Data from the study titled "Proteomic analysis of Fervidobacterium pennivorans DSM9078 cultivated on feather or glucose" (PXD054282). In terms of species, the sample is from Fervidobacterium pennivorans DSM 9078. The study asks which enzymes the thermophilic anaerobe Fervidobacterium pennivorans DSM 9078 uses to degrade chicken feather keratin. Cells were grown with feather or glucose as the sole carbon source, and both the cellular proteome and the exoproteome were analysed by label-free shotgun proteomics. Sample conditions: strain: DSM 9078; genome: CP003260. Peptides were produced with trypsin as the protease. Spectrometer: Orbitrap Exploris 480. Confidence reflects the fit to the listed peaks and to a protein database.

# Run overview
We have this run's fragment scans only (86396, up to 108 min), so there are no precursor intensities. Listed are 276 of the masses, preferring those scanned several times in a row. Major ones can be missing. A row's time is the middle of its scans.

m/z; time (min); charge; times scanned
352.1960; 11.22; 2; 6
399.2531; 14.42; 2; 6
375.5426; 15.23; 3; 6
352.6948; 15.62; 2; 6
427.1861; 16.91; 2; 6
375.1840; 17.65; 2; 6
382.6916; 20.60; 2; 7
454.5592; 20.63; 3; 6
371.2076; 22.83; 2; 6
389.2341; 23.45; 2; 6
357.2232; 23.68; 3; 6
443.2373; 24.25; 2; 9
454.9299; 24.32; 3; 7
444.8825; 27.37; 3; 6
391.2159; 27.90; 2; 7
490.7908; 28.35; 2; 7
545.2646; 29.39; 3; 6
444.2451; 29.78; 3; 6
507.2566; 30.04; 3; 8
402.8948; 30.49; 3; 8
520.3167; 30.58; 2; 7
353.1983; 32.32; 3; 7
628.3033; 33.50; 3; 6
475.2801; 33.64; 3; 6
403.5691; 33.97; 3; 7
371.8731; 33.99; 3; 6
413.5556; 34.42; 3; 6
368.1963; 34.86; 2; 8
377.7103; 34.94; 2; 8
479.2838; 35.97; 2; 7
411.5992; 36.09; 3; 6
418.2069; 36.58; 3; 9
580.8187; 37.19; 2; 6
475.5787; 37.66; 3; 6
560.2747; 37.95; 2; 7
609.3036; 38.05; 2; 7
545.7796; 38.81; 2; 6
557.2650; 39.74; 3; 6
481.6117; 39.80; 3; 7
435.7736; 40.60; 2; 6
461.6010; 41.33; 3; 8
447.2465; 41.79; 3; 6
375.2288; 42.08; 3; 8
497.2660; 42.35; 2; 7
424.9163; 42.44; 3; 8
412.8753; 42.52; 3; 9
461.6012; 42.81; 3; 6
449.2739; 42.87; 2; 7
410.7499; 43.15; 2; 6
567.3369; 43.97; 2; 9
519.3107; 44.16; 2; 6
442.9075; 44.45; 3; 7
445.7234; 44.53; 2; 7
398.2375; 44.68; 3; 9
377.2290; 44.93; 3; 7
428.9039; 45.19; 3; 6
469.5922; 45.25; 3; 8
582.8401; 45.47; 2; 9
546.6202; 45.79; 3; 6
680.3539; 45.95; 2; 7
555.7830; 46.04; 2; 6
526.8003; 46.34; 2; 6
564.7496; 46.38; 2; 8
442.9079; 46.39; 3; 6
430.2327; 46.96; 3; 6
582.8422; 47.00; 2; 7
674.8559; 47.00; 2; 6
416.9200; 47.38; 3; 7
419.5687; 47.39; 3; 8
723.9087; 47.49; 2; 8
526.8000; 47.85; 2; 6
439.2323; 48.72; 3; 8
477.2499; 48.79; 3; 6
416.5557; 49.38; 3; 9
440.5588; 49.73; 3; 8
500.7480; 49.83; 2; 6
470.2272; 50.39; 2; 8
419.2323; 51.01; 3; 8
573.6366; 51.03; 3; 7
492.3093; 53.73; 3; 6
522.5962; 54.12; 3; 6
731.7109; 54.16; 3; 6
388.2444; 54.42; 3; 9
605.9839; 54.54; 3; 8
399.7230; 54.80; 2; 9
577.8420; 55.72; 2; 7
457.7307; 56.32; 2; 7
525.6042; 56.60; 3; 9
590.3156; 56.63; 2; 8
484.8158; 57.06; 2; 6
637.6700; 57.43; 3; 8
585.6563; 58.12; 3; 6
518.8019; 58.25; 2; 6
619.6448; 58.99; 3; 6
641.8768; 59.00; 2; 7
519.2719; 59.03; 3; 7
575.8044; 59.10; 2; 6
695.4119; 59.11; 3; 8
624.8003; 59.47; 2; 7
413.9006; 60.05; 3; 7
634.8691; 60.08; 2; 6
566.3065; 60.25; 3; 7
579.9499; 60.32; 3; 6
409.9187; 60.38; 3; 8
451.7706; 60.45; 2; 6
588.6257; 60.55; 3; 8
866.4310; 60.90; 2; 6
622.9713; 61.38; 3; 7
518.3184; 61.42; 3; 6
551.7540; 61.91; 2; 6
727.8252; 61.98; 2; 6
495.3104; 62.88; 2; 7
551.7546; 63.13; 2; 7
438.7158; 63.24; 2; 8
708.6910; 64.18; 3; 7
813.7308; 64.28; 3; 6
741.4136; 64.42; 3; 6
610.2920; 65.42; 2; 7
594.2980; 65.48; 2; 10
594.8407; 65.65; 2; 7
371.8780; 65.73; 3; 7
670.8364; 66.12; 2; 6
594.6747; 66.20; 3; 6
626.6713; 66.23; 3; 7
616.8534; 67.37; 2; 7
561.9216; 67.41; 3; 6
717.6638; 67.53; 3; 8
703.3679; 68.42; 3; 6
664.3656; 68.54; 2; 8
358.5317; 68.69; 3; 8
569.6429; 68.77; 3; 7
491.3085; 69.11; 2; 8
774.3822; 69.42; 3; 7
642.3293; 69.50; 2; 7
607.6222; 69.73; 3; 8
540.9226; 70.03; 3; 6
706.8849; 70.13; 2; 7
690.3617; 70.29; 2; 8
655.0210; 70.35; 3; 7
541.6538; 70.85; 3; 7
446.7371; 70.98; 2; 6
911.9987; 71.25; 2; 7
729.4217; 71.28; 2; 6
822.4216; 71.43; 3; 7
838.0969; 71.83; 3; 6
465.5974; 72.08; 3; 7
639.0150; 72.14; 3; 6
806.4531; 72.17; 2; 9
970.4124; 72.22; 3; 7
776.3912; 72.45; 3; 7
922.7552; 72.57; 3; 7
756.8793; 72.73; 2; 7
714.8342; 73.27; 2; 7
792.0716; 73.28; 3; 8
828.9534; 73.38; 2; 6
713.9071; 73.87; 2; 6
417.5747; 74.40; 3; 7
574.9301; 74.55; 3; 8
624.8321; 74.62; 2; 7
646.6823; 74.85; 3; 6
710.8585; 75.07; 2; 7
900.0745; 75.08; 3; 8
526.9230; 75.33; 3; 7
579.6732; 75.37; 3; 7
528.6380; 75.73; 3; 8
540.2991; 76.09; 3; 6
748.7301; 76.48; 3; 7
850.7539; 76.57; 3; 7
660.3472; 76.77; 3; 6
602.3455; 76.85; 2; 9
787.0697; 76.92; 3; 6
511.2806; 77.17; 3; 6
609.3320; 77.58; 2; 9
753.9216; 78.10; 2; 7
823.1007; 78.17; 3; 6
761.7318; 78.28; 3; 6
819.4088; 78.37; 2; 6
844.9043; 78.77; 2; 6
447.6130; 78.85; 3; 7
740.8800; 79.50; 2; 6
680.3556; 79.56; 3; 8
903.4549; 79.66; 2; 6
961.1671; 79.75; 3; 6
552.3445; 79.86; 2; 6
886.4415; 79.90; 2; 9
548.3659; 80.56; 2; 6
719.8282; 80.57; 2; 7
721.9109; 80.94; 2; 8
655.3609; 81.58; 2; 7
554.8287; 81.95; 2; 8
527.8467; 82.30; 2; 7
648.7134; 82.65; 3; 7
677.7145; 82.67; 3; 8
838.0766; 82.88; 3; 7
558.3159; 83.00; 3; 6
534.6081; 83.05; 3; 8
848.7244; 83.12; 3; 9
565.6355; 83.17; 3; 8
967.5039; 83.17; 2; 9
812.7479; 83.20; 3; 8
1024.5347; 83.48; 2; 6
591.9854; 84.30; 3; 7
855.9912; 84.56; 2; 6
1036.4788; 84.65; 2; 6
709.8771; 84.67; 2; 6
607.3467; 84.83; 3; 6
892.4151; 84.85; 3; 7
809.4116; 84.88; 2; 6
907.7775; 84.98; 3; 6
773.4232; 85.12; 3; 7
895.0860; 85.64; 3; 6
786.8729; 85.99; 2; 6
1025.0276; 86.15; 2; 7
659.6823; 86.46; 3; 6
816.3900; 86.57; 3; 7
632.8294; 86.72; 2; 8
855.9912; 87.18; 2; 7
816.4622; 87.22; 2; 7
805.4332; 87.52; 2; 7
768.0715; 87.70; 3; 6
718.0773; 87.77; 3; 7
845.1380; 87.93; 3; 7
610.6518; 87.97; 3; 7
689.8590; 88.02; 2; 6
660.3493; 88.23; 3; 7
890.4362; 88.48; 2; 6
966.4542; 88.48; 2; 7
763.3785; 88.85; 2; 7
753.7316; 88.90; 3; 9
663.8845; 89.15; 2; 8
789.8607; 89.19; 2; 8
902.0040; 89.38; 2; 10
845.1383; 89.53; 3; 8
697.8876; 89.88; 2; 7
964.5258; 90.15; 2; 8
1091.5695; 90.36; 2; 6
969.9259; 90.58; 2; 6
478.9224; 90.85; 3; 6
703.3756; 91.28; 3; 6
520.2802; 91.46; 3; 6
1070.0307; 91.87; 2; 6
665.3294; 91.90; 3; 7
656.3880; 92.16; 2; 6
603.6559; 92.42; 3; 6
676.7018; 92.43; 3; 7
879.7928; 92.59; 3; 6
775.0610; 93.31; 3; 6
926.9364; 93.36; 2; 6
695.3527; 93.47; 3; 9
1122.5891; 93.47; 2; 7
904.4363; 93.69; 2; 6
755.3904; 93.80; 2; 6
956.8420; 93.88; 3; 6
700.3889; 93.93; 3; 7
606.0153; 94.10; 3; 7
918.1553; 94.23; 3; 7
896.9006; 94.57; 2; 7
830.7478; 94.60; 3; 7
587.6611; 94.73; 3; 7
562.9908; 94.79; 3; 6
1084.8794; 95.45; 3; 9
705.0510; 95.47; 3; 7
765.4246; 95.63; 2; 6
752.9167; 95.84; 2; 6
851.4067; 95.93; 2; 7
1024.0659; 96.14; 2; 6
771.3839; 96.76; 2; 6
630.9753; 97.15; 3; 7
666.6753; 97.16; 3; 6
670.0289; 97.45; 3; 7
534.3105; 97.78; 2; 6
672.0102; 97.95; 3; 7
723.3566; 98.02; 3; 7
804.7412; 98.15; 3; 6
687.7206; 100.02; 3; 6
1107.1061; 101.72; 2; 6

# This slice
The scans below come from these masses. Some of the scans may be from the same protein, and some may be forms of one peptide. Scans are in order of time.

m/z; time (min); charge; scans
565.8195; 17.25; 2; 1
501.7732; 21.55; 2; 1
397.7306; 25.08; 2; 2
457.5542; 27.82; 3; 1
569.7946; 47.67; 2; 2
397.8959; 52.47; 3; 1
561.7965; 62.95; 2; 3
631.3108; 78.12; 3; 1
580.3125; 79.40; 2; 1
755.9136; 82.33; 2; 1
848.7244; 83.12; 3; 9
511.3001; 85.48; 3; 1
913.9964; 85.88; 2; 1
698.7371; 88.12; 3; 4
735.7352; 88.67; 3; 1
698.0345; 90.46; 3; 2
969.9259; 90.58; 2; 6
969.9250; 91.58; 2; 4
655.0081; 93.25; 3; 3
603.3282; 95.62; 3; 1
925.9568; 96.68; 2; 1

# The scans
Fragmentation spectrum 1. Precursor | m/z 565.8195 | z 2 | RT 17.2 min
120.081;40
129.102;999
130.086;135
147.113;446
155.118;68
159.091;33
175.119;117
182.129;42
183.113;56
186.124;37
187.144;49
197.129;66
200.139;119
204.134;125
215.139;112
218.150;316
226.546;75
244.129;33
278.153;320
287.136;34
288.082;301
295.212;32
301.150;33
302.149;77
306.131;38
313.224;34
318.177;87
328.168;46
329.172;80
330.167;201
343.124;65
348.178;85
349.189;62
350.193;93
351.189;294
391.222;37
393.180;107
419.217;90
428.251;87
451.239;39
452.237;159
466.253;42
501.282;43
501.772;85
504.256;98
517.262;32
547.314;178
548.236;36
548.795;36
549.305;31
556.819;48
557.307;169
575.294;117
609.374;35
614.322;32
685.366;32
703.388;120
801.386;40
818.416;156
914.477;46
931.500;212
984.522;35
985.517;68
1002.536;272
Fragment matches:
m/z 147.113: y1+
m/z 204.134: y2+
m/z 318.177: y3+
m/z 504.256: y4+
m/z 575.294: y5+
m/z 703.388: y6+
m/z 818.416: y7+
m/z 931.500: y8+
m/z 466.253: y8++
m/z 1002.536: y9+
m/z 501.772: y9++
m/z 200.139: b2+
m/z 313.224: b3+
m/z 428.251: b4+
m/z 984.522: b9+
m/z 129.102: y1-H2O+
m/z 130.086: y1-NH3+
m/z 186.124: y2-H2O+
m/z 301.150: y3-NH3+
m/z 801.386: y7-NH3+
m/z 914.477: y8-NH3+
m/z 985.517: y9-NH3+
m/z 182.129: b2-H2O+
m/z 183.113: b2-NH3+
m/z 295.212: b3-H2O+
m/z 609.374: b6-H2O+
m/z 556.819: precursor-H2O++
m/z 557.307: precursor-NH3++
m/z 159.091: imm W
Matches:
* KALDKAWNGK [confident]
Source protein: ABC-type dipeptide transport system, periplasmic component (Ferpe_2007, H9UEW1)

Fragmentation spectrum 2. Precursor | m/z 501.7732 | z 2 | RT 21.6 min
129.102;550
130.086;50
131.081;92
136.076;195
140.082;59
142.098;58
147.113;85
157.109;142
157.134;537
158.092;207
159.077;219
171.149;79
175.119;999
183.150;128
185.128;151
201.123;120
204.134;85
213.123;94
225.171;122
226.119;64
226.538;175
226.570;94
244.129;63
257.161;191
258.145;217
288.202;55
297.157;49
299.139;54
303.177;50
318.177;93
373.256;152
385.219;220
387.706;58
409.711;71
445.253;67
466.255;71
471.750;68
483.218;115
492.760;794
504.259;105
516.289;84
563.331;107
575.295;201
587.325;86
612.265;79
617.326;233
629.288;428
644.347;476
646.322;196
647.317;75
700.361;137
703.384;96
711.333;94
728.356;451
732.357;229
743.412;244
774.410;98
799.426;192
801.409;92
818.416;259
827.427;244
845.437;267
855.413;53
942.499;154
Compared with scan 1, the neutral mass is about 128.09 Da lighter. Recurring here: that scan's y1+, y2+, y3+, y4+, y5+, y6+, y7+ and y8++. Shifted by that mass: scan 1's b3+ to 185.128 (b2+ here).
Fragment matches:
m/z 147.113: y1+
m/z 204.134: y2+
m/z 318.177: y3+
m/z 504.259: y4+
m/z 575.295: y5+
m/z 703.384: y6+
m/z 818.416: y7+
m/z 409.711: y7++
m/z 466.255: y8++
m/z 185.128: b2+
m/z 129.102: y1-H2O+
m/z 130.086: y1-NH3+
m/z 157.134: a2+
Matches:
* ALDKAWNGK [confident]
Source protein: ABC-type dipeptide transport system, periplasmic component (Ferpe_2007, H9UEW1)
Probable co-eluting peptide: RIDDEVVR (2+, m/z 501.27): y1+ 175.119, y3+ 373.256, b3+ 385.219, y5+ 617.326, b5+ 629.288, b6+ 728.356, y6+ 732.357, b7+ 827.427, y7+ 845.437

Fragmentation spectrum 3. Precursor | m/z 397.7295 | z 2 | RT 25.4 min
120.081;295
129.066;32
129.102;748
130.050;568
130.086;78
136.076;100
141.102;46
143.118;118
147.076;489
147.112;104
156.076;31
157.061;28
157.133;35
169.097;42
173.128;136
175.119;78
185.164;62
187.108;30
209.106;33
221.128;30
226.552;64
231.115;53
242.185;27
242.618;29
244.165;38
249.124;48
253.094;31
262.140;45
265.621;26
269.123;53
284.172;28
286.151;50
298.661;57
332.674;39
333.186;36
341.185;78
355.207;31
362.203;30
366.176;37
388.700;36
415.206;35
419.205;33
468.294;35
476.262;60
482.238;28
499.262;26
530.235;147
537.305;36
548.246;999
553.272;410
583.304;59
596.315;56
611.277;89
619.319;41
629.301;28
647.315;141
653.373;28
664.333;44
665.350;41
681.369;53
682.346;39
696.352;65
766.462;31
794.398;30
Fragment matches: none
Matches: no reliable match

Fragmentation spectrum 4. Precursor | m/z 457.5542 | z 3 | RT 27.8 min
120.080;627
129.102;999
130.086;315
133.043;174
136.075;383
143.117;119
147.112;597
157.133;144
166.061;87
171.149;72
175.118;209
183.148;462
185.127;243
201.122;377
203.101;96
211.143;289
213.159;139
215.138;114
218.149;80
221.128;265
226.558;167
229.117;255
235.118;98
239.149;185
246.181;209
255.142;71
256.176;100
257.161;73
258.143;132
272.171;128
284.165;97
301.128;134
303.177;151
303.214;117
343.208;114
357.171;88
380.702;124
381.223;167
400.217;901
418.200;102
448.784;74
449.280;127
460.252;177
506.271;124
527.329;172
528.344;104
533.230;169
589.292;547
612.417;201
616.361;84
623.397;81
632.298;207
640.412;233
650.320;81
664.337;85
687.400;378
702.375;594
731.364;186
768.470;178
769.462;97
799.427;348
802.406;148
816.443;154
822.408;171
Fragment matches:
m/z 175.118: y1+
m/z 272.171: y2+
m/z 343.208: y3+
m/z 506.271: y4+
m/z 664.337: y6+
m/z 822.408: y8+
m/z 255.142: y2-NH3+
m/z 221.128: a2+
m/z 120.080: imm F
m/z 136.075: imm Y
Matches:
* TFYHSAGTYAPR [fairly confident]
Source protein: ABC-type dipeptide transport system, periplasmic component (Ferpe_2007, H9UEW1)

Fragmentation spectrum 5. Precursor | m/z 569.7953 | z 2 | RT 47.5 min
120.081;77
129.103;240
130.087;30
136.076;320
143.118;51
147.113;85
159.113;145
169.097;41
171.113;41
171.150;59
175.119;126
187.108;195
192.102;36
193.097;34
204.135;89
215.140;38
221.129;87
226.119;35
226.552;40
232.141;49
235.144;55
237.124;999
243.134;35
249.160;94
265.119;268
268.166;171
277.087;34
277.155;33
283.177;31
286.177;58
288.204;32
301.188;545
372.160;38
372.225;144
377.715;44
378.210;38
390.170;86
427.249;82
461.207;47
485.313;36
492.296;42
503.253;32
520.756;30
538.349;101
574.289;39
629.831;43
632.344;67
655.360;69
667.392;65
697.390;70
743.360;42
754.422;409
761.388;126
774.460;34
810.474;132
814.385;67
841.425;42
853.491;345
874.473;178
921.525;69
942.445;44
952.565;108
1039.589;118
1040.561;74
Fragment matches:
m/z 147.113: y1+
m/z 204.135: y2+
m/z 301.188: y3+
m/z 372.225: y4+
m/z 485.313: y5+
m/z 632.344: y6+
m/z 761.388: y7+
m/z 874.473: y8+
m/z 265.119: b2+
m/z 129.103: y1-H2O+
m/z 130.087: y1-NH3+
m/z 187.108: y2-NH3+
m/z 283.177: y3-H2O+
m/z 697.390: y7-CH4SO+
m/z 810.474: y8-CH4SO+
m/z 237.124: a2+
m/z 169.097: internal AP
m/z 215.140: internal LE-CO
m/z 226.119: internal APG
m/z 243.134: internal LE
m/z 249.160: internal YL-CO
m/z 277.087: internal EM(+15.99)
m/z 277.155: internal YL
m/z 372.160: internal LEM(+15.99)-H2O
m/z 390.170: internal LEM(+15.99)
m/z 461.207: internal EM(+15.99)IA
m/z 503.253: internal LEM(+15.99)I
m/z 136.076: imm Y
Matches:
* TYLEM(+15.99)IAPGK [confident]
Source protein: ABC-type dipeptide transport system, periplasmic component (Ferpe_2007, H9UEW1)

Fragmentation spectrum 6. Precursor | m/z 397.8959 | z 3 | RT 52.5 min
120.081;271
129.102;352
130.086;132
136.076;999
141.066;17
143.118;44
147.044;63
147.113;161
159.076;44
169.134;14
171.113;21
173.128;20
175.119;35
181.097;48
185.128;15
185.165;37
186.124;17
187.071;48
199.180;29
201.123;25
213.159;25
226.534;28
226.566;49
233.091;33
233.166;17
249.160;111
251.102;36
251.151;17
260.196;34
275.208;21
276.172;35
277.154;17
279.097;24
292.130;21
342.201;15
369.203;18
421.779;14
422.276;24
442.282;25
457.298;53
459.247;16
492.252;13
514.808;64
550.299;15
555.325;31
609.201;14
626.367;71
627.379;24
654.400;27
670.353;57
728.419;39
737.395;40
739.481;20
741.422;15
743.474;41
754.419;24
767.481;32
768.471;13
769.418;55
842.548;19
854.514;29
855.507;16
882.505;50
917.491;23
Fragment matches:
m/z 147.113: y1+
m/z 260.196: y2+
m/z 743.474: y6+
m/z 842.548: y7+
m/z 421.779: y7++
m/z 457.298: y8++
m/z 514.808: y9++
m/z 279.097: b2+
m/z 129.102: y1-H2O+
m/z 130.086: y1-NH3+
m/z 251.102: a2+
m/z 143.118: internal AV-CO
m/z 159.076: internal DA-CO
m/z 171.113: internal AV
m/z 185.165: internal VI-CO
m/z 187.071: internal DA
m/z 213.159: internal VI
m/z 136.076: imm Y
Matches:
* YDAVIRDVLK [confident]
Source protein: ABC-type dipeptide transport system, periplasmic component (Ferpe_2007, H9UEW1)

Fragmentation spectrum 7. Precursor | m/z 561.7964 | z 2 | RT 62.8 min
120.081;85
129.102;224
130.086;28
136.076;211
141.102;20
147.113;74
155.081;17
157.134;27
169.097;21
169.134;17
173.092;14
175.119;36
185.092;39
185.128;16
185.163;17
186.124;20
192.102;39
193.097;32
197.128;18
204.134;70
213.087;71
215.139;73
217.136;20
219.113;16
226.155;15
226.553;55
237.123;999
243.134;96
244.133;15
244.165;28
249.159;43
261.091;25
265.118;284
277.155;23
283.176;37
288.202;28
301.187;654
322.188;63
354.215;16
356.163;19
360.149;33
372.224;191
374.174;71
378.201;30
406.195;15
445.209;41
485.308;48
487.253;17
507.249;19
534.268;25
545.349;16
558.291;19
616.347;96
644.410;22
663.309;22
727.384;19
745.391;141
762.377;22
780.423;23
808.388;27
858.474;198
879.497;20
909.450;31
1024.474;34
Against scan 5, this peptide measures about 16.00 Da lighter. The peaks in common include that scan's b2+, y1+, y2+, y3+, y4+ and y5+. Moved by the same mass: scan 5's y6+ to 616.347, y7+ to 745.391, y8+ to 858.474.
Fragment matches:
m/z 147.113: y1+
m/z 204.134: y2+
m/z 301.187: y3+
m/z 372.224: y4+
m/z 485.308: y5+
m/z 616.347: y6+
m/z 745.391: y7+
m/z 858.474: y8+
m/z 265.118: b2+
m/z 378.201: b3+
m/z 507.249: b4+
m/z 129.102: y1-H2O+
m/z 130.086: y1-NH3+
m/z 186.124: y2-H2O+
m/z 283.176: y3-H2O+
m/z 354.215: y4-H2O+
m/z 727.384: y7-H2O+
m/z 237.123: a2+
m/z 141.102: internal AP-CO
m/z 155.081: internal PG
m/z 157.134: internal IA-CO
m/z 169.097: internal AP
m/z 185.128: internal IA
m/z 215.139: internal LE-CO
m/z 243.134: internal LE
m/z 249.159: internal YL-CO
m/z 261.091: internal EM
m/z 277.155: internal YL
m/z 356.163: internal LEM-H2O
m/z 374.174: internal LEM
m/z 406.195: internal YLE
m/z 445.209: internal EMIA
m/z 136.076: imm Y
Matches:
* TYLEMIAPGK [confident]
Source protein: ABC-type dipeptide transport system, periplasmic component (Ferpe_2007, H9UEW1)

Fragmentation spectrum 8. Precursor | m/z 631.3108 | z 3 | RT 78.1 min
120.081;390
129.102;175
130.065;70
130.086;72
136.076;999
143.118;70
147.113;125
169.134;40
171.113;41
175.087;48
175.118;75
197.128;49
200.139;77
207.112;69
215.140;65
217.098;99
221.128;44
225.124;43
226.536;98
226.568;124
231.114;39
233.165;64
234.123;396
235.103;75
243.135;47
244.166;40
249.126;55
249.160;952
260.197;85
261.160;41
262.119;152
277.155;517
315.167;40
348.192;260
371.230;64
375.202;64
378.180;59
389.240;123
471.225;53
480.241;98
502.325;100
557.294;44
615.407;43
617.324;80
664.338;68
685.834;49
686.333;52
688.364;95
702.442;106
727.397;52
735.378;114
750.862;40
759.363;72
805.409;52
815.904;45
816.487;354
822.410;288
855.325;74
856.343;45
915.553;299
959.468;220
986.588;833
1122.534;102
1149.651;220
Relative to scan 4, this peptide measures about 521.27 Da heavier. Recurring here: scan 4's y1+, y6+ and y8+.
Fragment matches:
m/z 175.118: y1+
m/z 664.338: y6+
m/z 735.378: y7+
m/z 822.410: y8+
m/z 959.468: y9+
m/z 480.241: y9++
m/z 1122.534: y10+
m/z 685.834: y12++
m/z 759.363: y13++
m/z 815.904: y14++
m/z 262.119: b2+
m/z 375.202: b3+
m/z 234.123: a2+
m/z 120.081: imm F
m/z 136.076: imm Y
m/z 686.333: y12++ M+1
Matches:
* NFIFTFYHSAGTYAPR [confident]
Source protein: ABC-type dipeptide transport system, periplasmic component (Ferpe_2007, H9UEW1)

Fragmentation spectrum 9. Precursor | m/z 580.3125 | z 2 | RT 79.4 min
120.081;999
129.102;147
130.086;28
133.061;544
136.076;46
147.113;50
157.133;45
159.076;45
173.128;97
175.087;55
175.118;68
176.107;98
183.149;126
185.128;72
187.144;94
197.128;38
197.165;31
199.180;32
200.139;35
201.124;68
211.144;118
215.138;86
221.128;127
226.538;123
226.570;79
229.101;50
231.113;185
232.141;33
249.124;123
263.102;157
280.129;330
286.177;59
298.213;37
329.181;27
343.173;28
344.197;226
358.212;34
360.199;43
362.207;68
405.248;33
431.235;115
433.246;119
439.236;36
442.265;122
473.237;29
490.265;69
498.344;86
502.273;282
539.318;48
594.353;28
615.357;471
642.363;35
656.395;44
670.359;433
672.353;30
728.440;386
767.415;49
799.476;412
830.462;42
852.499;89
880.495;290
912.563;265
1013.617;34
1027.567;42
Fragment matches:
m/z 133.061: y1+
m/z 280.129: y2+
m/z 490.265: y4+
m/z 200.139: b2+
m/z 329.181: b3+
m/z 442.265: b4+
m/z 539.318: b5+
m/z 670.359: b6+
m/z 767.415: b7+
m/z 880.495: b8+
m/z 1027.567: b9+
m/z 263.102: y2-NH3+
m/z 473.237: y4-NH3+
m/z 642.363: a6+
m/z 852.499: a8+
m/z 358.212: internal PIF
m/z 439.236: internal LPMP
m/z 120.081: imm F
Matches:
* KAELPMPIFN [confident]
Source protein: ABC-type dipeptide transport system, periplasmic component (Ferpe_2007, H9UEW1)

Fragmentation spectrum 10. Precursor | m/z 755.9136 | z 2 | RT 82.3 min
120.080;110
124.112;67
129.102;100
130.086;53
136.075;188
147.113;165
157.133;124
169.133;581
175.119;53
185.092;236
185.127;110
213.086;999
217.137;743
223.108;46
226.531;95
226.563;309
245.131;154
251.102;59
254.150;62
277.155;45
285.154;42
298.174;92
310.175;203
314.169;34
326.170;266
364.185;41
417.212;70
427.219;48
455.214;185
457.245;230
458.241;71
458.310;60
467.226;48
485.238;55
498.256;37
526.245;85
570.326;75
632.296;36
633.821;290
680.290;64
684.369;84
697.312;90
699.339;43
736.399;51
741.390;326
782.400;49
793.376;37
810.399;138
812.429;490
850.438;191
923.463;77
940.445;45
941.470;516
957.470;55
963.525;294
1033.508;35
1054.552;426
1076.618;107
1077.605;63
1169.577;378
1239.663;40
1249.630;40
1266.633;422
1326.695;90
Fragment matches:
m/z 175.119: y1+
m/z 458.310: y4+
m/z 736.399: y6+
m/z 850.438: y7+
m/z 963.525: y8+
m/z 1076.618: y9+
m/z 1239.663: y10+
m/z 1326.695: y11+
m/z 185.127: b2+
m/z 254.150: b3-H2O+
m/z 417.212: b4-H2O+
m/z 157.133: a2+
m/z 136.075: imm Y
Matches:
* AISYIINYDAVIR [fairly confident]
Source protein: ABC-type dipeptide transport system, periplasmic component (Ferpe_2007, H9UEW1)

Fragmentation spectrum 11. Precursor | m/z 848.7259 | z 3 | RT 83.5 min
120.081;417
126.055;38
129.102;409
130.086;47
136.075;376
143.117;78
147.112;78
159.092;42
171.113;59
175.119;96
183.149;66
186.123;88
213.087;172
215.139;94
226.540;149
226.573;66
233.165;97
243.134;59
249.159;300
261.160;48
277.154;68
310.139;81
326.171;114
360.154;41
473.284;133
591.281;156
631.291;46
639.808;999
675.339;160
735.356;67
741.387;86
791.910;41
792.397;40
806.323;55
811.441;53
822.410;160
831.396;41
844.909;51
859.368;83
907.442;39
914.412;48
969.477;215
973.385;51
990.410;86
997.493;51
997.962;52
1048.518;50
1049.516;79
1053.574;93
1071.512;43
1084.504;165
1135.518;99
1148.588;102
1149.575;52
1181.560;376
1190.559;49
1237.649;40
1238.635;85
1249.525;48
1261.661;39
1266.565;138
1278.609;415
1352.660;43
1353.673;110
Fragment matches:
m/z 175.119: y1+
m/z 473.284: y4+
m/z 675.339: y6+
m/z 822.410: y7+
m/z 969.477: y8+
m/z 1084.504: y9+
m/z 1181.560: y10+
m/z 591.281: y10++
m/z 1278.609: y11+
m/z 639.808: y11++
m/z 277.154: b2+
m/z 792.397: b7+
m/z 907.442: b8+
m/z 1135.518: b11+
m/z 1266.565: b12+
m/z 631.291: y11-NH3++
m/z 1249.525: b12-NH3+
m/z 249.159: a2+
m/z 143.117: internal IG-CO
m/z 171.113: internal IG
m/z 186.123: internal GK
m/z 213.087: internal PD
m/z 310.139: internal PPD
m/z 360.154: internal PDF
m/z 120.081: imm F
m/z 136.075: imm Y
m/z 159.092: imm W
Matches:
* YIGSGKWDGNGMPPDFFSDINAR [confident]
Source protein: ABC-type dipeptide transport system, periplasmic component (Ferpe_2007, H9UEW1)

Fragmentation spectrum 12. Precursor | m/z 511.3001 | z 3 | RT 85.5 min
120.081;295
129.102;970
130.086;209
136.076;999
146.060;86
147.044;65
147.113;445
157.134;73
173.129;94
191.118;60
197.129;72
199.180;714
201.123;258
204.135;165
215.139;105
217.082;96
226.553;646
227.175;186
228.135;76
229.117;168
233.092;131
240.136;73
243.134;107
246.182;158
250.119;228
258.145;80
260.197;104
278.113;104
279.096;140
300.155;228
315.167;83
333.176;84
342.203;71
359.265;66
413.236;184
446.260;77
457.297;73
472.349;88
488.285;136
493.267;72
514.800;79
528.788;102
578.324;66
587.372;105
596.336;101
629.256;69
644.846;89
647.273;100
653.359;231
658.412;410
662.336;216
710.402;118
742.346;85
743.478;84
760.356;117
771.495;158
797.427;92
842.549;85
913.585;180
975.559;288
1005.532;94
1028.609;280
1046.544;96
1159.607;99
Relative to scan 6, this peptide measures about 340.21 Da heavier. Recurring here: scan 6's y1+, y2+, y6+, y7+, y8++ and y9++.
Fragment matches:
m/z 147.113: y1+
m/z 260.197: y2+
m/z 359.265: y3+
m/z 743.478: y6+
m/z 842.549: y7+
m/z 913.585: y8+
m/z 457.297: y8++
m/z 1028.609: y9+
m/z 514.800: y9++
m/z 596.336: y10++
m/z 653.359: y11++
m/z 227.175: b2+
m/z 129.102: y1-H2O+
m/z 130.086: y1-NH3+
m/z 644.846: y11-NH3++
m/z 199.180: a2+
m/z 136.076: imm Y
Matches:
* IINYDAVIRDVLK [confident]
Source protein: ABC-type dipeptide transport system, periplasmic component (Ferpe_2007, H9UEW1)

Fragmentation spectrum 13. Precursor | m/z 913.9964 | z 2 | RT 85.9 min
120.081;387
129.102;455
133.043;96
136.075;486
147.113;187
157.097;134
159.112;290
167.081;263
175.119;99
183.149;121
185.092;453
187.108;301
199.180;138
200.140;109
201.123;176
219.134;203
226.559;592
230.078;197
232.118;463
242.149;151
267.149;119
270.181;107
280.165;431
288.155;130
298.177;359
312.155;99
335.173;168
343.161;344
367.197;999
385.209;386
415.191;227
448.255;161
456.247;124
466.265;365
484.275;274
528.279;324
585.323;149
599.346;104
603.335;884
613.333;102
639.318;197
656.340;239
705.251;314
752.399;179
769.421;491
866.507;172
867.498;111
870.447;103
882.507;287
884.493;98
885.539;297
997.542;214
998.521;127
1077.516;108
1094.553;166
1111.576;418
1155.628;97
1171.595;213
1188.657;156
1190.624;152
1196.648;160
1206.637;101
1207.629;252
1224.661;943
Fragment matches:
m/z 219.134: y2+
m/z 603.335: y6+
m/z 415.191: b4+
m/z 528.279: b5+
m/z 656.340: b6+
m/z 769.421: b7+
m/z 882.507: b8+
m/z 1111.576: b10+
m/z 1224.661: b11+
m/z 201.123: y2-H2O+
m/z 288.155: y3-H2O+
m/z 585.323: y6-H2O+
m/z 752.399: b7-NH3+
m/z 1094.553: b10-NH3+
m/z 1207.629: b11-NH3+
m/z 280.165: internal IPS-H2O
m/z 298.177: internal IPS
m/z 343.161: internal IDN
m/z 385.209: internal PSLS
m/z 456.247: internal IIDN
m/z 484.275: internal PSLSV
Matches:
* GNKDIQIIDNIPSLSVT [confident]
Source protein: ABC-type dipeptide transport system, periplasmic component (Ferpe_2007, H9UEW1)

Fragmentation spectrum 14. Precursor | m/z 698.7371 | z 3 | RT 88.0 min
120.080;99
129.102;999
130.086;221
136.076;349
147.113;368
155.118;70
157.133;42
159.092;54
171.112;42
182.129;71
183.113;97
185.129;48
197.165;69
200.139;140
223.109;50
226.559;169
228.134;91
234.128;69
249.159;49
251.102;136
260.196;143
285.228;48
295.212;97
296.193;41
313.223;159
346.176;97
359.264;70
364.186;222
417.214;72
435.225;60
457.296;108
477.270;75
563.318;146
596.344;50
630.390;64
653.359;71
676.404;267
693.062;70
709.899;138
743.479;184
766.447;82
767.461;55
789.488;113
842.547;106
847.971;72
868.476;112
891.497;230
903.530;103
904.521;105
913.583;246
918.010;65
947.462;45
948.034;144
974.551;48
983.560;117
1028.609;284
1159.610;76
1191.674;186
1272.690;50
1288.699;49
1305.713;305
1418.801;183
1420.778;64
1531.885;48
Compared with scan 12, the neutral mass is about 562.31 Da heavier. Shared peaks include that scan's y3+, y6+, y7+, y8+, y8++, y9+, y10++ and y11++. Shifted by that mass: that scan's b2+ to 789.488 (b7+ here).
Fragment matches:
m/z 147.113: y1+
m/z 260.196: y2+
m/z 359.264: y3+
m/z 630.390: y5+
m/z 743.479: y6+
m/z 842.547: y7+
m/z 913.583: y8+
m/z 457.296: y8++
m/z 1028.609: y9+
m/z 1191.674: y10+
m/z 596.344: y10++
m/z 1305.713: y11+
m/z 653.359: y11++
m/z 1418.801: y12+
m/z 709.899: y12++
m/z 1531.885: y13+
m/z 766.447: y13++
m/z 847.971: y14++
m/z 891.497: y15++
m/z 948.034: y16++
m/z 983.560: y17++
m/z 200.139: b2+
m/z 313.223: b3+
m/z 563.318: b5+
m/z 676.404: b6+
m/z 789.488: b7+
m/z 903.530: b8+
m/z 868.476: b15++
m/z 918.010: b16++
m/z 974.551: b17++
m/z 129.102: y1-H2O+
m/z 130.086: y1-NH3+
m/z 1288.699: y11-NH3+
m/z 182.129: b2-H2O+
m/z 183.113: b2-NH3+
m/z 295.212: b3-H2O+
m/z 296.193: b3-NH3+
m/z 285.228: a3+
m/z 693.062: precursor-NH3+++
m/z 157.133: internal AI-CO
m/z 171.112: internal AV
m/z 185.129: internal AI
m/z 223.109: internal SY-CO
m/z 228.134: internal IN
m/z 251.102: internal SY
m/z 346.176: internal ISY-H2O
m/z 364.186: internal ISY
m/z 435.225: internal AISY
m/z 477.270: internal ISYI
m/z 136.076: imm Y
Matches:
* KAISYIINYDAVIRDVLK [confident]
Source protein: ABC-type dipeptide transport system, periplasmic component (Ferpe_2007, H9UEW1)

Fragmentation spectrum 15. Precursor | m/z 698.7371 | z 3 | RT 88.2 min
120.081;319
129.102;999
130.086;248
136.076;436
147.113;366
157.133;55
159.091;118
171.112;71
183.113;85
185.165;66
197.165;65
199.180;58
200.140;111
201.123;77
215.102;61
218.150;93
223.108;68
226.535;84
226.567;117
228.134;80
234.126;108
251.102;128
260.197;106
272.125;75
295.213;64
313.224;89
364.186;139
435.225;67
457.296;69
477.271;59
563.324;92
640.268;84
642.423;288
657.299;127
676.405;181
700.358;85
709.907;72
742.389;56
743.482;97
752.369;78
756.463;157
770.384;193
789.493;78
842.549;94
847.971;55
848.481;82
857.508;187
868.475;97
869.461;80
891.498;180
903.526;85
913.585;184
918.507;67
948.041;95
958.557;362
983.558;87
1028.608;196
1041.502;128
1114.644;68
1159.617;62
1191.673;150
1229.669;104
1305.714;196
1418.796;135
Same precursor as scan 14 and at about the same time. Recurring here: scan 14's y10+, y11+, y12+, y12++, y14++, y15++, y16++ and y17++.
Fragment matches:
m/z 147.113: y1+
m/z 260.197: y2+
m/z 743.482: y6+
m/z 842.549: y7+
m/z 913.585: y8+
m/z 457.296: y8++
m/z 1028.608: y9+
m/z 1191.673: y10+
m/z 1305.714: y11+
m/z 1418.796: y12+
m/z 709.907: y12++
m/z 847.971: y14++
m/z 891.498: y15++
m/z 948.041: y16++
m/z 983.558: y17++
m/z 200.140: b2+
m/z 313.224: b3+
m/z 563.324: b5+
m/z 676.405: b6+
m/z 789.493: b7+
m/z 903.526: b8+
m/z 868.475: b15++
m/z 129.102: y1-H2O+
m/z 130.086: y1-NH3+
m/z 183.113: b2-NH3+
m/z 295.213: b3-H2O+
m/z 171.112: internal AV
m/z 201.123: internal IS
m/z 215.102: internal DV
m/z 223.108: internal SY-CO
m/z 228.134: internal IN
m/z 251.102: internal SY
m/z 364.186: internal ISY
m/z 435.225: internal AISY
m/z 477.271: internal ISYI
m/z 136.076: imm Y
Matches:
* KAISYIINYDAVIRDVLK [confident]
Source protein: ABC-type dipeptide transport system, periplasmic component (Ferpe_2007, H9UEW1)

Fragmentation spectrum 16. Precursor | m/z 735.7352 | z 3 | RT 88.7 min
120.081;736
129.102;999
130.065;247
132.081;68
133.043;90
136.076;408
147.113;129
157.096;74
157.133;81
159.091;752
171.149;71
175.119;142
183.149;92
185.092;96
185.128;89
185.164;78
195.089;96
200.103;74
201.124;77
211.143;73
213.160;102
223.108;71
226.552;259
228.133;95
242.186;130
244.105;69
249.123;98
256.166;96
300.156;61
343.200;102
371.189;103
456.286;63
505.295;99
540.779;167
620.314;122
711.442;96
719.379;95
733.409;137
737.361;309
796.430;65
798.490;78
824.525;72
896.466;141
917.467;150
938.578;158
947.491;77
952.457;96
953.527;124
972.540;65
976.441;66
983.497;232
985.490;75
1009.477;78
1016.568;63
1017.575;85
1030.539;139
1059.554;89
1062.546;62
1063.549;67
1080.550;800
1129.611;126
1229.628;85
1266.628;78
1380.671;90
Fragment matches:
m/z 147.113: y1+
m/z 505.295: y4+
m/z 620.314: y5+
m/z 733.409: y6+
m/z 896.466: y7+
m/z 983.497: y8+
m/z 1080.550: y9+
m/z 540.779: y9++
m/z 1266.628: y10+
m/z 1380.671: y11+
m/z 242.186: b2+
m/z 456.286: b4+
m/z 711.442: b7+
m/z 824.525: b8+
m/z 129.102: y1-H2O+
m/z 1062.546: y9-H2O+
m/z 256.166: internal IAA
m/z 300.156: internal DIA
m/z 343.200: internal KVD
m/z 136.076: imm Y
m/z 159.091: imm W
m/z 1063.549: y9-H2O+ M+1
Matches:
* IKVDIAALNWPSYLDAMRK at M+1 [confident]
Source protein: ABC-type dipeptide transport system, periplasmic component (Ferpe_2007, H9UEW1)

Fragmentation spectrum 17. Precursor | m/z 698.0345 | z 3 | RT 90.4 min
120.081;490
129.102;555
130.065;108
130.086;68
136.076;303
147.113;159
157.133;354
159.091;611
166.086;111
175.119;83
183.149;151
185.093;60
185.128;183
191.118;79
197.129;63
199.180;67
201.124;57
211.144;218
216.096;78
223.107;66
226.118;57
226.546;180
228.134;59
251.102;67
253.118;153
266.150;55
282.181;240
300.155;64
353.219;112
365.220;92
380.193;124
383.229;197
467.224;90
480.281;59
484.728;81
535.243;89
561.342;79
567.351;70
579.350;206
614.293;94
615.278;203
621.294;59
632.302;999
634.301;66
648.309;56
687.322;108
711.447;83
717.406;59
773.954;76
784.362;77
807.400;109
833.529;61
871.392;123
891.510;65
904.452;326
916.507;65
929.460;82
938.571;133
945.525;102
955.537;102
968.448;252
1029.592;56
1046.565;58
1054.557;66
Fragment matches:
m/z 175.119: y1+
m/z 621.294: y5+
m/z 784.362: y6+
m/z 871.392: y7+
m/z 968.448: y8+
m/z 484.728: y8++
m/z 711.447: b7+
m/z 938.571: b9+
m/z 807.400: y7-CH4SO+
m/z 904.452: y8-CH4SO+
m/z 136.076: imm Y
m/z 159.091: imm W
Matches:
* IKVDIAALNWPSYLDAM(+15.99)R [fairly confident]
Source protein: ABC-type dipeptide transport system, periplasmic component (Ferpe_2007, H9UEW1)

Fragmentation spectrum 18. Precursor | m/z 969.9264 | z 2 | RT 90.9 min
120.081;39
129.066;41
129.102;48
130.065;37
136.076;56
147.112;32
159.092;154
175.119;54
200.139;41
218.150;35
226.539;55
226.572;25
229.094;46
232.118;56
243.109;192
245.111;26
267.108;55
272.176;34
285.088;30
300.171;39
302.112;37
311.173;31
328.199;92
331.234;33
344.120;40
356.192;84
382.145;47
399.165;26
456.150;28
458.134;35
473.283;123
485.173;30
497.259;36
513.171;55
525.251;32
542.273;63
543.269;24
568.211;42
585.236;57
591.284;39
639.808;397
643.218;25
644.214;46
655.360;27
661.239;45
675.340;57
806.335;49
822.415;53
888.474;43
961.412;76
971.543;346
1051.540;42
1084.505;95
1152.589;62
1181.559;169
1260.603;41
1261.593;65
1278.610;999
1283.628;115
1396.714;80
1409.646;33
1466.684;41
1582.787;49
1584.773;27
Compared with scan 11, the neutral mass is about 605.32 Da lighter. The peaks in common include scan 11's y4+, y6+, y7+, y9+, y10+, y10++, y11+ and y11++. Moved by the same mass: that scan's b12+ to 661.239 (b6+ here).
Fragment matches:
m/z 175.119: y1+
m/z 473.283: y4+
m/z 675.340: y6+
m/z 822.415: y7+
m/z 1084.505: y9+
m/z 1181.559: y10+
m/z 591.284: y10++
m/z 1278.610: y11+
m/z 639.808: y11++
m/z 1409.646: y12+
m/z 1466.684: y13+
m/z 302.112: b2+
m/z 661.239: b6+
m/z 1260.603: y11-H2O+
m/z 1261.593: y11-NH3+
m/z 456.150: b4-NH3+
m/z 513.171: b5-NH3+
m/z 644.214: b6-NH3+
m/z 961.412: precursor-NH3++
m/z 229.094: internal GNG
m/z 344.120: internal DGNG
m/z 120.081: imm F
m/z 159.092: imm W
Matches:
* WDGNGMPPDFFSDINAR [confident]
Source protein: ABC-type dipeptide transport system, periplasmic component (Ferpe_2007, H9UEW1)
Probable co-eluting peptide: GANIWIMTYNENSILAK (2+, m/z 969.49): b2+ 129.066, y1+ 147.112, y2+ 218.150, b3+ 243.109, y3+ 331.234, b4+ 356.192, b5+ 542.273, b6+ 655.360, y8+ 888.474, y9+ 1051.540, y10+ 1152.589, y11+ 1283.628, y12+ 1396.714, y13+ 1582.787

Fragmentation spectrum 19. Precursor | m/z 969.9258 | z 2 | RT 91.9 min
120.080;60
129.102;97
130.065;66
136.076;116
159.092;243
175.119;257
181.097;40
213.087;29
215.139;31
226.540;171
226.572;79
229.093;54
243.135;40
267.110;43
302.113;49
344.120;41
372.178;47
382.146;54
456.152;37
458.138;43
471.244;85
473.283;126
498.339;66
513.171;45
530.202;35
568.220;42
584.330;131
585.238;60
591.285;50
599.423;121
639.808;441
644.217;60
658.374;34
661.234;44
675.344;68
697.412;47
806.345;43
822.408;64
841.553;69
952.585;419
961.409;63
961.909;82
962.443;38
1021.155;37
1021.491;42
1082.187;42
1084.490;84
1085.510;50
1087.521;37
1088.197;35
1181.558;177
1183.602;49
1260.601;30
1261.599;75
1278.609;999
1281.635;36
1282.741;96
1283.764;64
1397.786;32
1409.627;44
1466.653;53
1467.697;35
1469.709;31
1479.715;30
The same precursor as scan 18. The peaks in common include that scan's y7+, y9+, y10+, y10++, y11+, y11++, y12+ and y13+.
Fragment matches:
m/z 175.119: y1+
m/z 473.283: y4+
m/z 675.344: y6+
m/z 822.408: y7+
m/z 1084.490: y9+
m/z 1181.558: y10+
m/z 591.285: y10++
m/z 1278.609: y11+
m/z 639.808: y11++
m/z 1409.627: y12+
m/z 1466.653: y13+
m/z 302.113: b2+
m/z 530.202: b5+
m/z 661.234: b6+
m/z 1260.601: y11-H2O+
m/z 1261.599: y11-NH3+
m/z 456.152: b4-NH3+
m/z 513.171: b5-NH3+
m/z 644.217: b6-NH3+
m/z 961.409: precursor-NH3++
m/z 213.087: internal PD
m/z 229.093: internal GNG
m/z 344.120: internal DGNG
m/z 120.080: imm F
m/z 159.092: imm W
m/z 961.909: precursor-NH3++ M+1
Matches:
* WDGNGMPPDFFSDINAR [confident]
Source protein: ABC-type dipeptide transport system, periplasmic component (Ferpe_2007, H9UEW1)

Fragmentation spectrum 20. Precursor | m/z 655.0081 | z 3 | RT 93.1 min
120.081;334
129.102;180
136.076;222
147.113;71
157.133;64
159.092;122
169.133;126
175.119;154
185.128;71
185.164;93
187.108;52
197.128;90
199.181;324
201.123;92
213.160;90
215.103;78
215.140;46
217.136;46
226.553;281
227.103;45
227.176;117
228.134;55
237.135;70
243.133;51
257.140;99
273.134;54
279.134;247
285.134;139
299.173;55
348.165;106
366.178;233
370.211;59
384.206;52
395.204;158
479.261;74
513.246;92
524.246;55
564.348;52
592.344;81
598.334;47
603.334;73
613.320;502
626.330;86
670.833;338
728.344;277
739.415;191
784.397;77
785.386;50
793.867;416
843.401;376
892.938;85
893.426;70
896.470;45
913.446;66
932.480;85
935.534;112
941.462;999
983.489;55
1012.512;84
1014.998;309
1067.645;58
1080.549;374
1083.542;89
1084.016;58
Fragment matches:
m/z 147.113: y1+
m/z 896.470: y7+
m/z 983.489: y8+
m/z 1080.549: y9+
m/z 932.480: y16++
m/z 215.103: b2+
m/z 129.102: y1-H2O+
m/z 187.108: a2+
m/z 136.076: imm Y
m/z 159.092: imm W
Matches:
* VDIAALNWPSYLDAMRK [fairly confident]
Source protein: ABC-type dipeptide transport system, periplasmic component (Ferpe_2007, H9UEW1)

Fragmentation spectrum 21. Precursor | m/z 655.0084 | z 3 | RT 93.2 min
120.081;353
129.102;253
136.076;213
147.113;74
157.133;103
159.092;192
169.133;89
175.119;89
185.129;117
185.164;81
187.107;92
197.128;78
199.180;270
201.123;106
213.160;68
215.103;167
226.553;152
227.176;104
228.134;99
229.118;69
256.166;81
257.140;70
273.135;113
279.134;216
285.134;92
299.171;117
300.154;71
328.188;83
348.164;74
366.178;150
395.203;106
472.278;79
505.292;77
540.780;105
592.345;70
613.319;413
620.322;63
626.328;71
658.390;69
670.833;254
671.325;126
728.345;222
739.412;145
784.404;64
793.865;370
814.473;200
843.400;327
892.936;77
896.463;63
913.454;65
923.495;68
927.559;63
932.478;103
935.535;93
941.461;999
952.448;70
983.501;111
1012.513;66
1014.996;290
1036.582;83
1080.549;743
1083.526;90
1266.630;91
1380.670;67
Same precursor as scan 20 and at about the same time. Shared peaks include that scan's b2+, y1+, y7+, y8+, y9+ and y16++.
Fragment matches:
m/z 147.113: y1+
m/z 505.292: y4+
m/z 620.322: y5+
m/z 896.463: y7+
m/z 983.501: y8+
m/z 1080.549: y9+
m/z 540.780: y9++
m/z 1266.630: y10+
m/z 1380.670: y11+
m/z 932.478: y16++
m/z 215.103: b2+
m/z 328.188: b3+
m/z 129.102: y1-H2O+
m/z 187.107: a2+
m/z 256.166: internal IAA
m/z 299.171: internal ALN
m/z 300.154: internal DIA
m/z 136.076: imm Y
m/z 159.092: imm W
Matches:
* VDIAALNWPSYLDAMRK [confident]
Source protein: ABC-type dipeptide transport system, periplasmic component (Ferpe_2007, H9UEW1)

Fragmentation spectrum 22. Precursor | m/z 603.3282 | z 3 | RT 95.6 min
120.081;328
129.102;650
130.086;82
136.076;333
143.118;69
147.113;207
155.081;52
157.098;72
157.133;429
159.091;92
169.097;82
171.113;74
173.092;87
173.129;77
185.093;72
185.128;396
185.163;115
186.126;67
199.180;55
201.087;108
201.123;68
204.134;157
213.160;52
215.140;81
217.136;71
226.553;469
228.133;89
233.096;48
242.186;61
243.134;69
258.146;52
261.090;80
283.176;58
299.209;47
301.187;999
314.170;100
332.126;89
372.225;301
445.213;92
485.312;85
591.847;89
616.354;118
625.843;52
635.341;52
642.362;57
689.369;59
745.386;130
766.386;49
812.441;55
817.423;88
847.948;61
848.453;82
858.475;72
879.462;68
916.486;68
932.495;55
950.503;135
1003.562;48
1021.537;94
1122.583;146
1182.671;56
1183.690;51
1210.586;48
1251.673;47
Relative to scan 7, this peptide measures about 685.38 Da heavier. Shared peaks include that scan's y1+, y2+, y3+, y4+, y5+, y6+, y7+ and y8+. Moved by the same mass: scan 7's b2+ to 950.503 (b8+ here).
Fragment matches:
m/z 147.113: y1+
m/z 204.134: y2+
m/z 301.187: y3+
m/z 372.225: y4+
m/z 485.312: y5+
m/z 616.354: y6+
m/z 745.386: y7+
m/z 858.475: y8+
m/z 1021.537: y9+
m/z 1122.583: y10+
m/z 625.843: y11++
m/z 847.948: y15++
m/z 185.128: b2+
m/z 314.170: b3+
m/z 445.213: b4+
m/z 950.503: b8+
m/z 129.102: y1-H2O+
m/z 130.086: y1-NH3+
m/z 186.126: y2-H2O+
m/z 283.176: y3-H2O+
m/z 932.495: b8-H2O+
m/z 157.133: a2+
m/z 155.081: internal PG
m/z 169.097: internal AP
m/z 173.092: internal AE-CO
m/z 201.087: internal AE
m/z 215.140: internal LE-CO
m/z 233.096: internal EM-CO
m/z 242.186: internal IK
m/z 243.134: internal LE
m/z 261.090: internal EM
m/z 332.126: internal AEM
m/z 136.076: imm Y
m/z 848.453: y15++ M+1
Matches:
* IAEMIKTYLEMIAPGK [confident]
Source protein: ABC-type dipeptide transport system, periplasmic component (Ferpe_2007, H9UEW1)

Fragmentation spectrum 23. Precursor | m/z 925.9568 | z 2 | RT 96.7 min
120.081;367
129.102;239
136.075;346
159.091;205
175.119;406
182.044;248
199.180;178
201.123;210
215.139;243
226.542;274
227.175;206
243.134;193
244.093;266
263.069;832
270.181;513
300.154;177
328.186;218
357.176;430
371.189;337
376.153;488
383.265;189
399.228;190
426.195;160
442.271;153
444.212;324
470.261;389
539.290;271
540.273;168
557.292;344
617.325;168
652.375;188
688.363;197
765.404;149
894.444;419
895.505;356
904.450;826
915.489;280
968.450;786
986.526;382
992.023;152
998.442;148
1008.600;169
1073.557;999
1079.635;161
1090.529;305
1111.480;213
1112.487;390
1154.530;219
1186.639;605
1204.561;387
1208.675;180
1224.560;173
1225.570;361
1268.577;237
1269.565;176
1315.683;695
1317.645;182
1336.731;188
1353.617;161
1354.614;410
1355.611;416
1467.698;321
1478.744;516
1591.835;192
Compared with scan 17, the neutral mass is about 241.18 Da lighter. The peaks in common include scan 17's y1+ and y8+. Moved by the same mass: that scan's b7+ to 470.261 (b5+ here).
Fragment matches:
m/z 175.119: y1+
m/z 968.450: y8+
m/z 1154.530: y9+
m/z 1268.577: y10+
m/z 328.186: b3+
m/z 399.228: b4+
m/z 470.261: b5+
m/z 904.450: y8-CH4SO+
m/z 1090.529: y9-CH4SO+
m/z 136.075: imm Y
m/z 159.091: imm W
Matches:
* VDIAALNWPSYLDAM(+15.99)R [fairly confident]
Source protein: ABC-type dipeptide transport system, periplasmic component (Ferpe_2007, H9UEW1)
Probable co-eluting peptide: IGVLLELNC(+57.02)ETDFVAR (2+, m/z 924.98): b3+ 270.181, b4+ 383.265, y9+ 1111.480, y10+ 1224.560, y11+ 1353.617

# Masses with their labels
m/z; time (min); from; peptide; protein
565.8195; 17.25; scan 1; KALDKAWNGK; ABC-type dipeptide transport system, periplasmic component (H9UEW1)
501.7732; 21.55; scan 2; ALDKAWNGK; ABC-type dipeptide transport system, periplasmic component (H9UEW1)
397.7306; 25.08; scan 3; unknown; -
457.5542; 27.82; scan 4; TFYHSAGTYAPR; ABC-type dipeptide transport system, periplasmic component (H9UEW1)
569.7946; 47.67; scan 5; TYLEM(+15.99)IAPGK; ABC-type dipeptide transport system, periplasmic component (H9UEW1)
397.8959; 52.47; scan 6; YDAVIRDVLK; ABC-type dipeptide transport system, periplasmic component (H9UEW1)
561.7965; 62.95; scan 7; TYLEMIAPGK; ABC-type dipeptide transport system, periplasmic component (H9UEW1)
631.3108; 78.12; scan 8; NFIFTFYHSAGTYAPR; ABC-type dipeptide transport system, periplasmic component (H9UEW1)
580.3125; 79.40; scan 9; KAELPMPIFN; ABC-type dipeptide transport system, periplasmic component (H9UEW1)
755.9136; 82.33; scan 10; AISYIINYDAVIR; ABC-type dipeptide transport system, periplasmic component (H9UEW1)
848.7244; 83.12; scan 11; YIGSGKWDGNGMPPDFFSDINAR; ABC-type dipeptide transport system, periplasmic component (H9UEW1)
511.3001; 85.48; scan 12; IINYDAVIRDVLK; ABC-type dipeptide transport system, periplasmic component (H9UEW1)
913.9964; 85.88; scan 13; GNKDIQIIDNIPSLSVT; ABC-type dipeptide transport system, periplasmic component (H9UEW1)
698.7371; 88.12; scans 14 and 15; KAISYIINYDAVIRDVLK; ABC-type dipeptide transport system, periplasmic component (H9UEW1)
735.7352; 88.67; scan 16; IKVDIAALNWPSYLDAMRK at M+1; ABC-type dipeptide transport system, periplasmic component (H9UEW1)
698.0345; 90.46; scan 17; IKVDIAALNWPSYLDAM(+15.99)R; ABC-type dipeptide transport system, periplasmic component (H9UEW1)
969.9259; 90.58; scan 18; WDGNGMPPDFFSDINAR; ABC-type dipeptide transport system, periplasmic component (H9UEW1)
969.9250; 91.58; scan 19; WDGNGMPPDFFSDINAR; ABC-type dipeptide transport system, periplasmic component (H9UEW1)
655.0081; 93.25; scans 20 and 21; VDIAALNWPSYLDAMRK; ABC-type dipeptide transport system, periplasmic component (H9UEW1)
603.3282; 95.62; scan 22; IAEMIKTYLEMIAPGK; ABC-type dipeptide transport system, periplasmic component (H9UEW1)
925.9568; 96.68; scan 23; VDIAALNWPSYLDAM(+15.99)R; ABC-type dipeptide transport system, periplasmic component (H9UEW1)

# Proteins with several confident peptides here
- Scans 1, 2, 4, 5, 6, 7, 8, 9, 10, 11, 12, 13, 14, 15, 16, 17, 18, 19, 20, 21, 22 and 23: 18 peptides of ABC-type dipeptide transport system, periplasmic component (Ferpe_2007, H9UEW1). These scans cover residues 322-338, 352-392, 425-434, 456-499 and 509-524 of its 615 residues.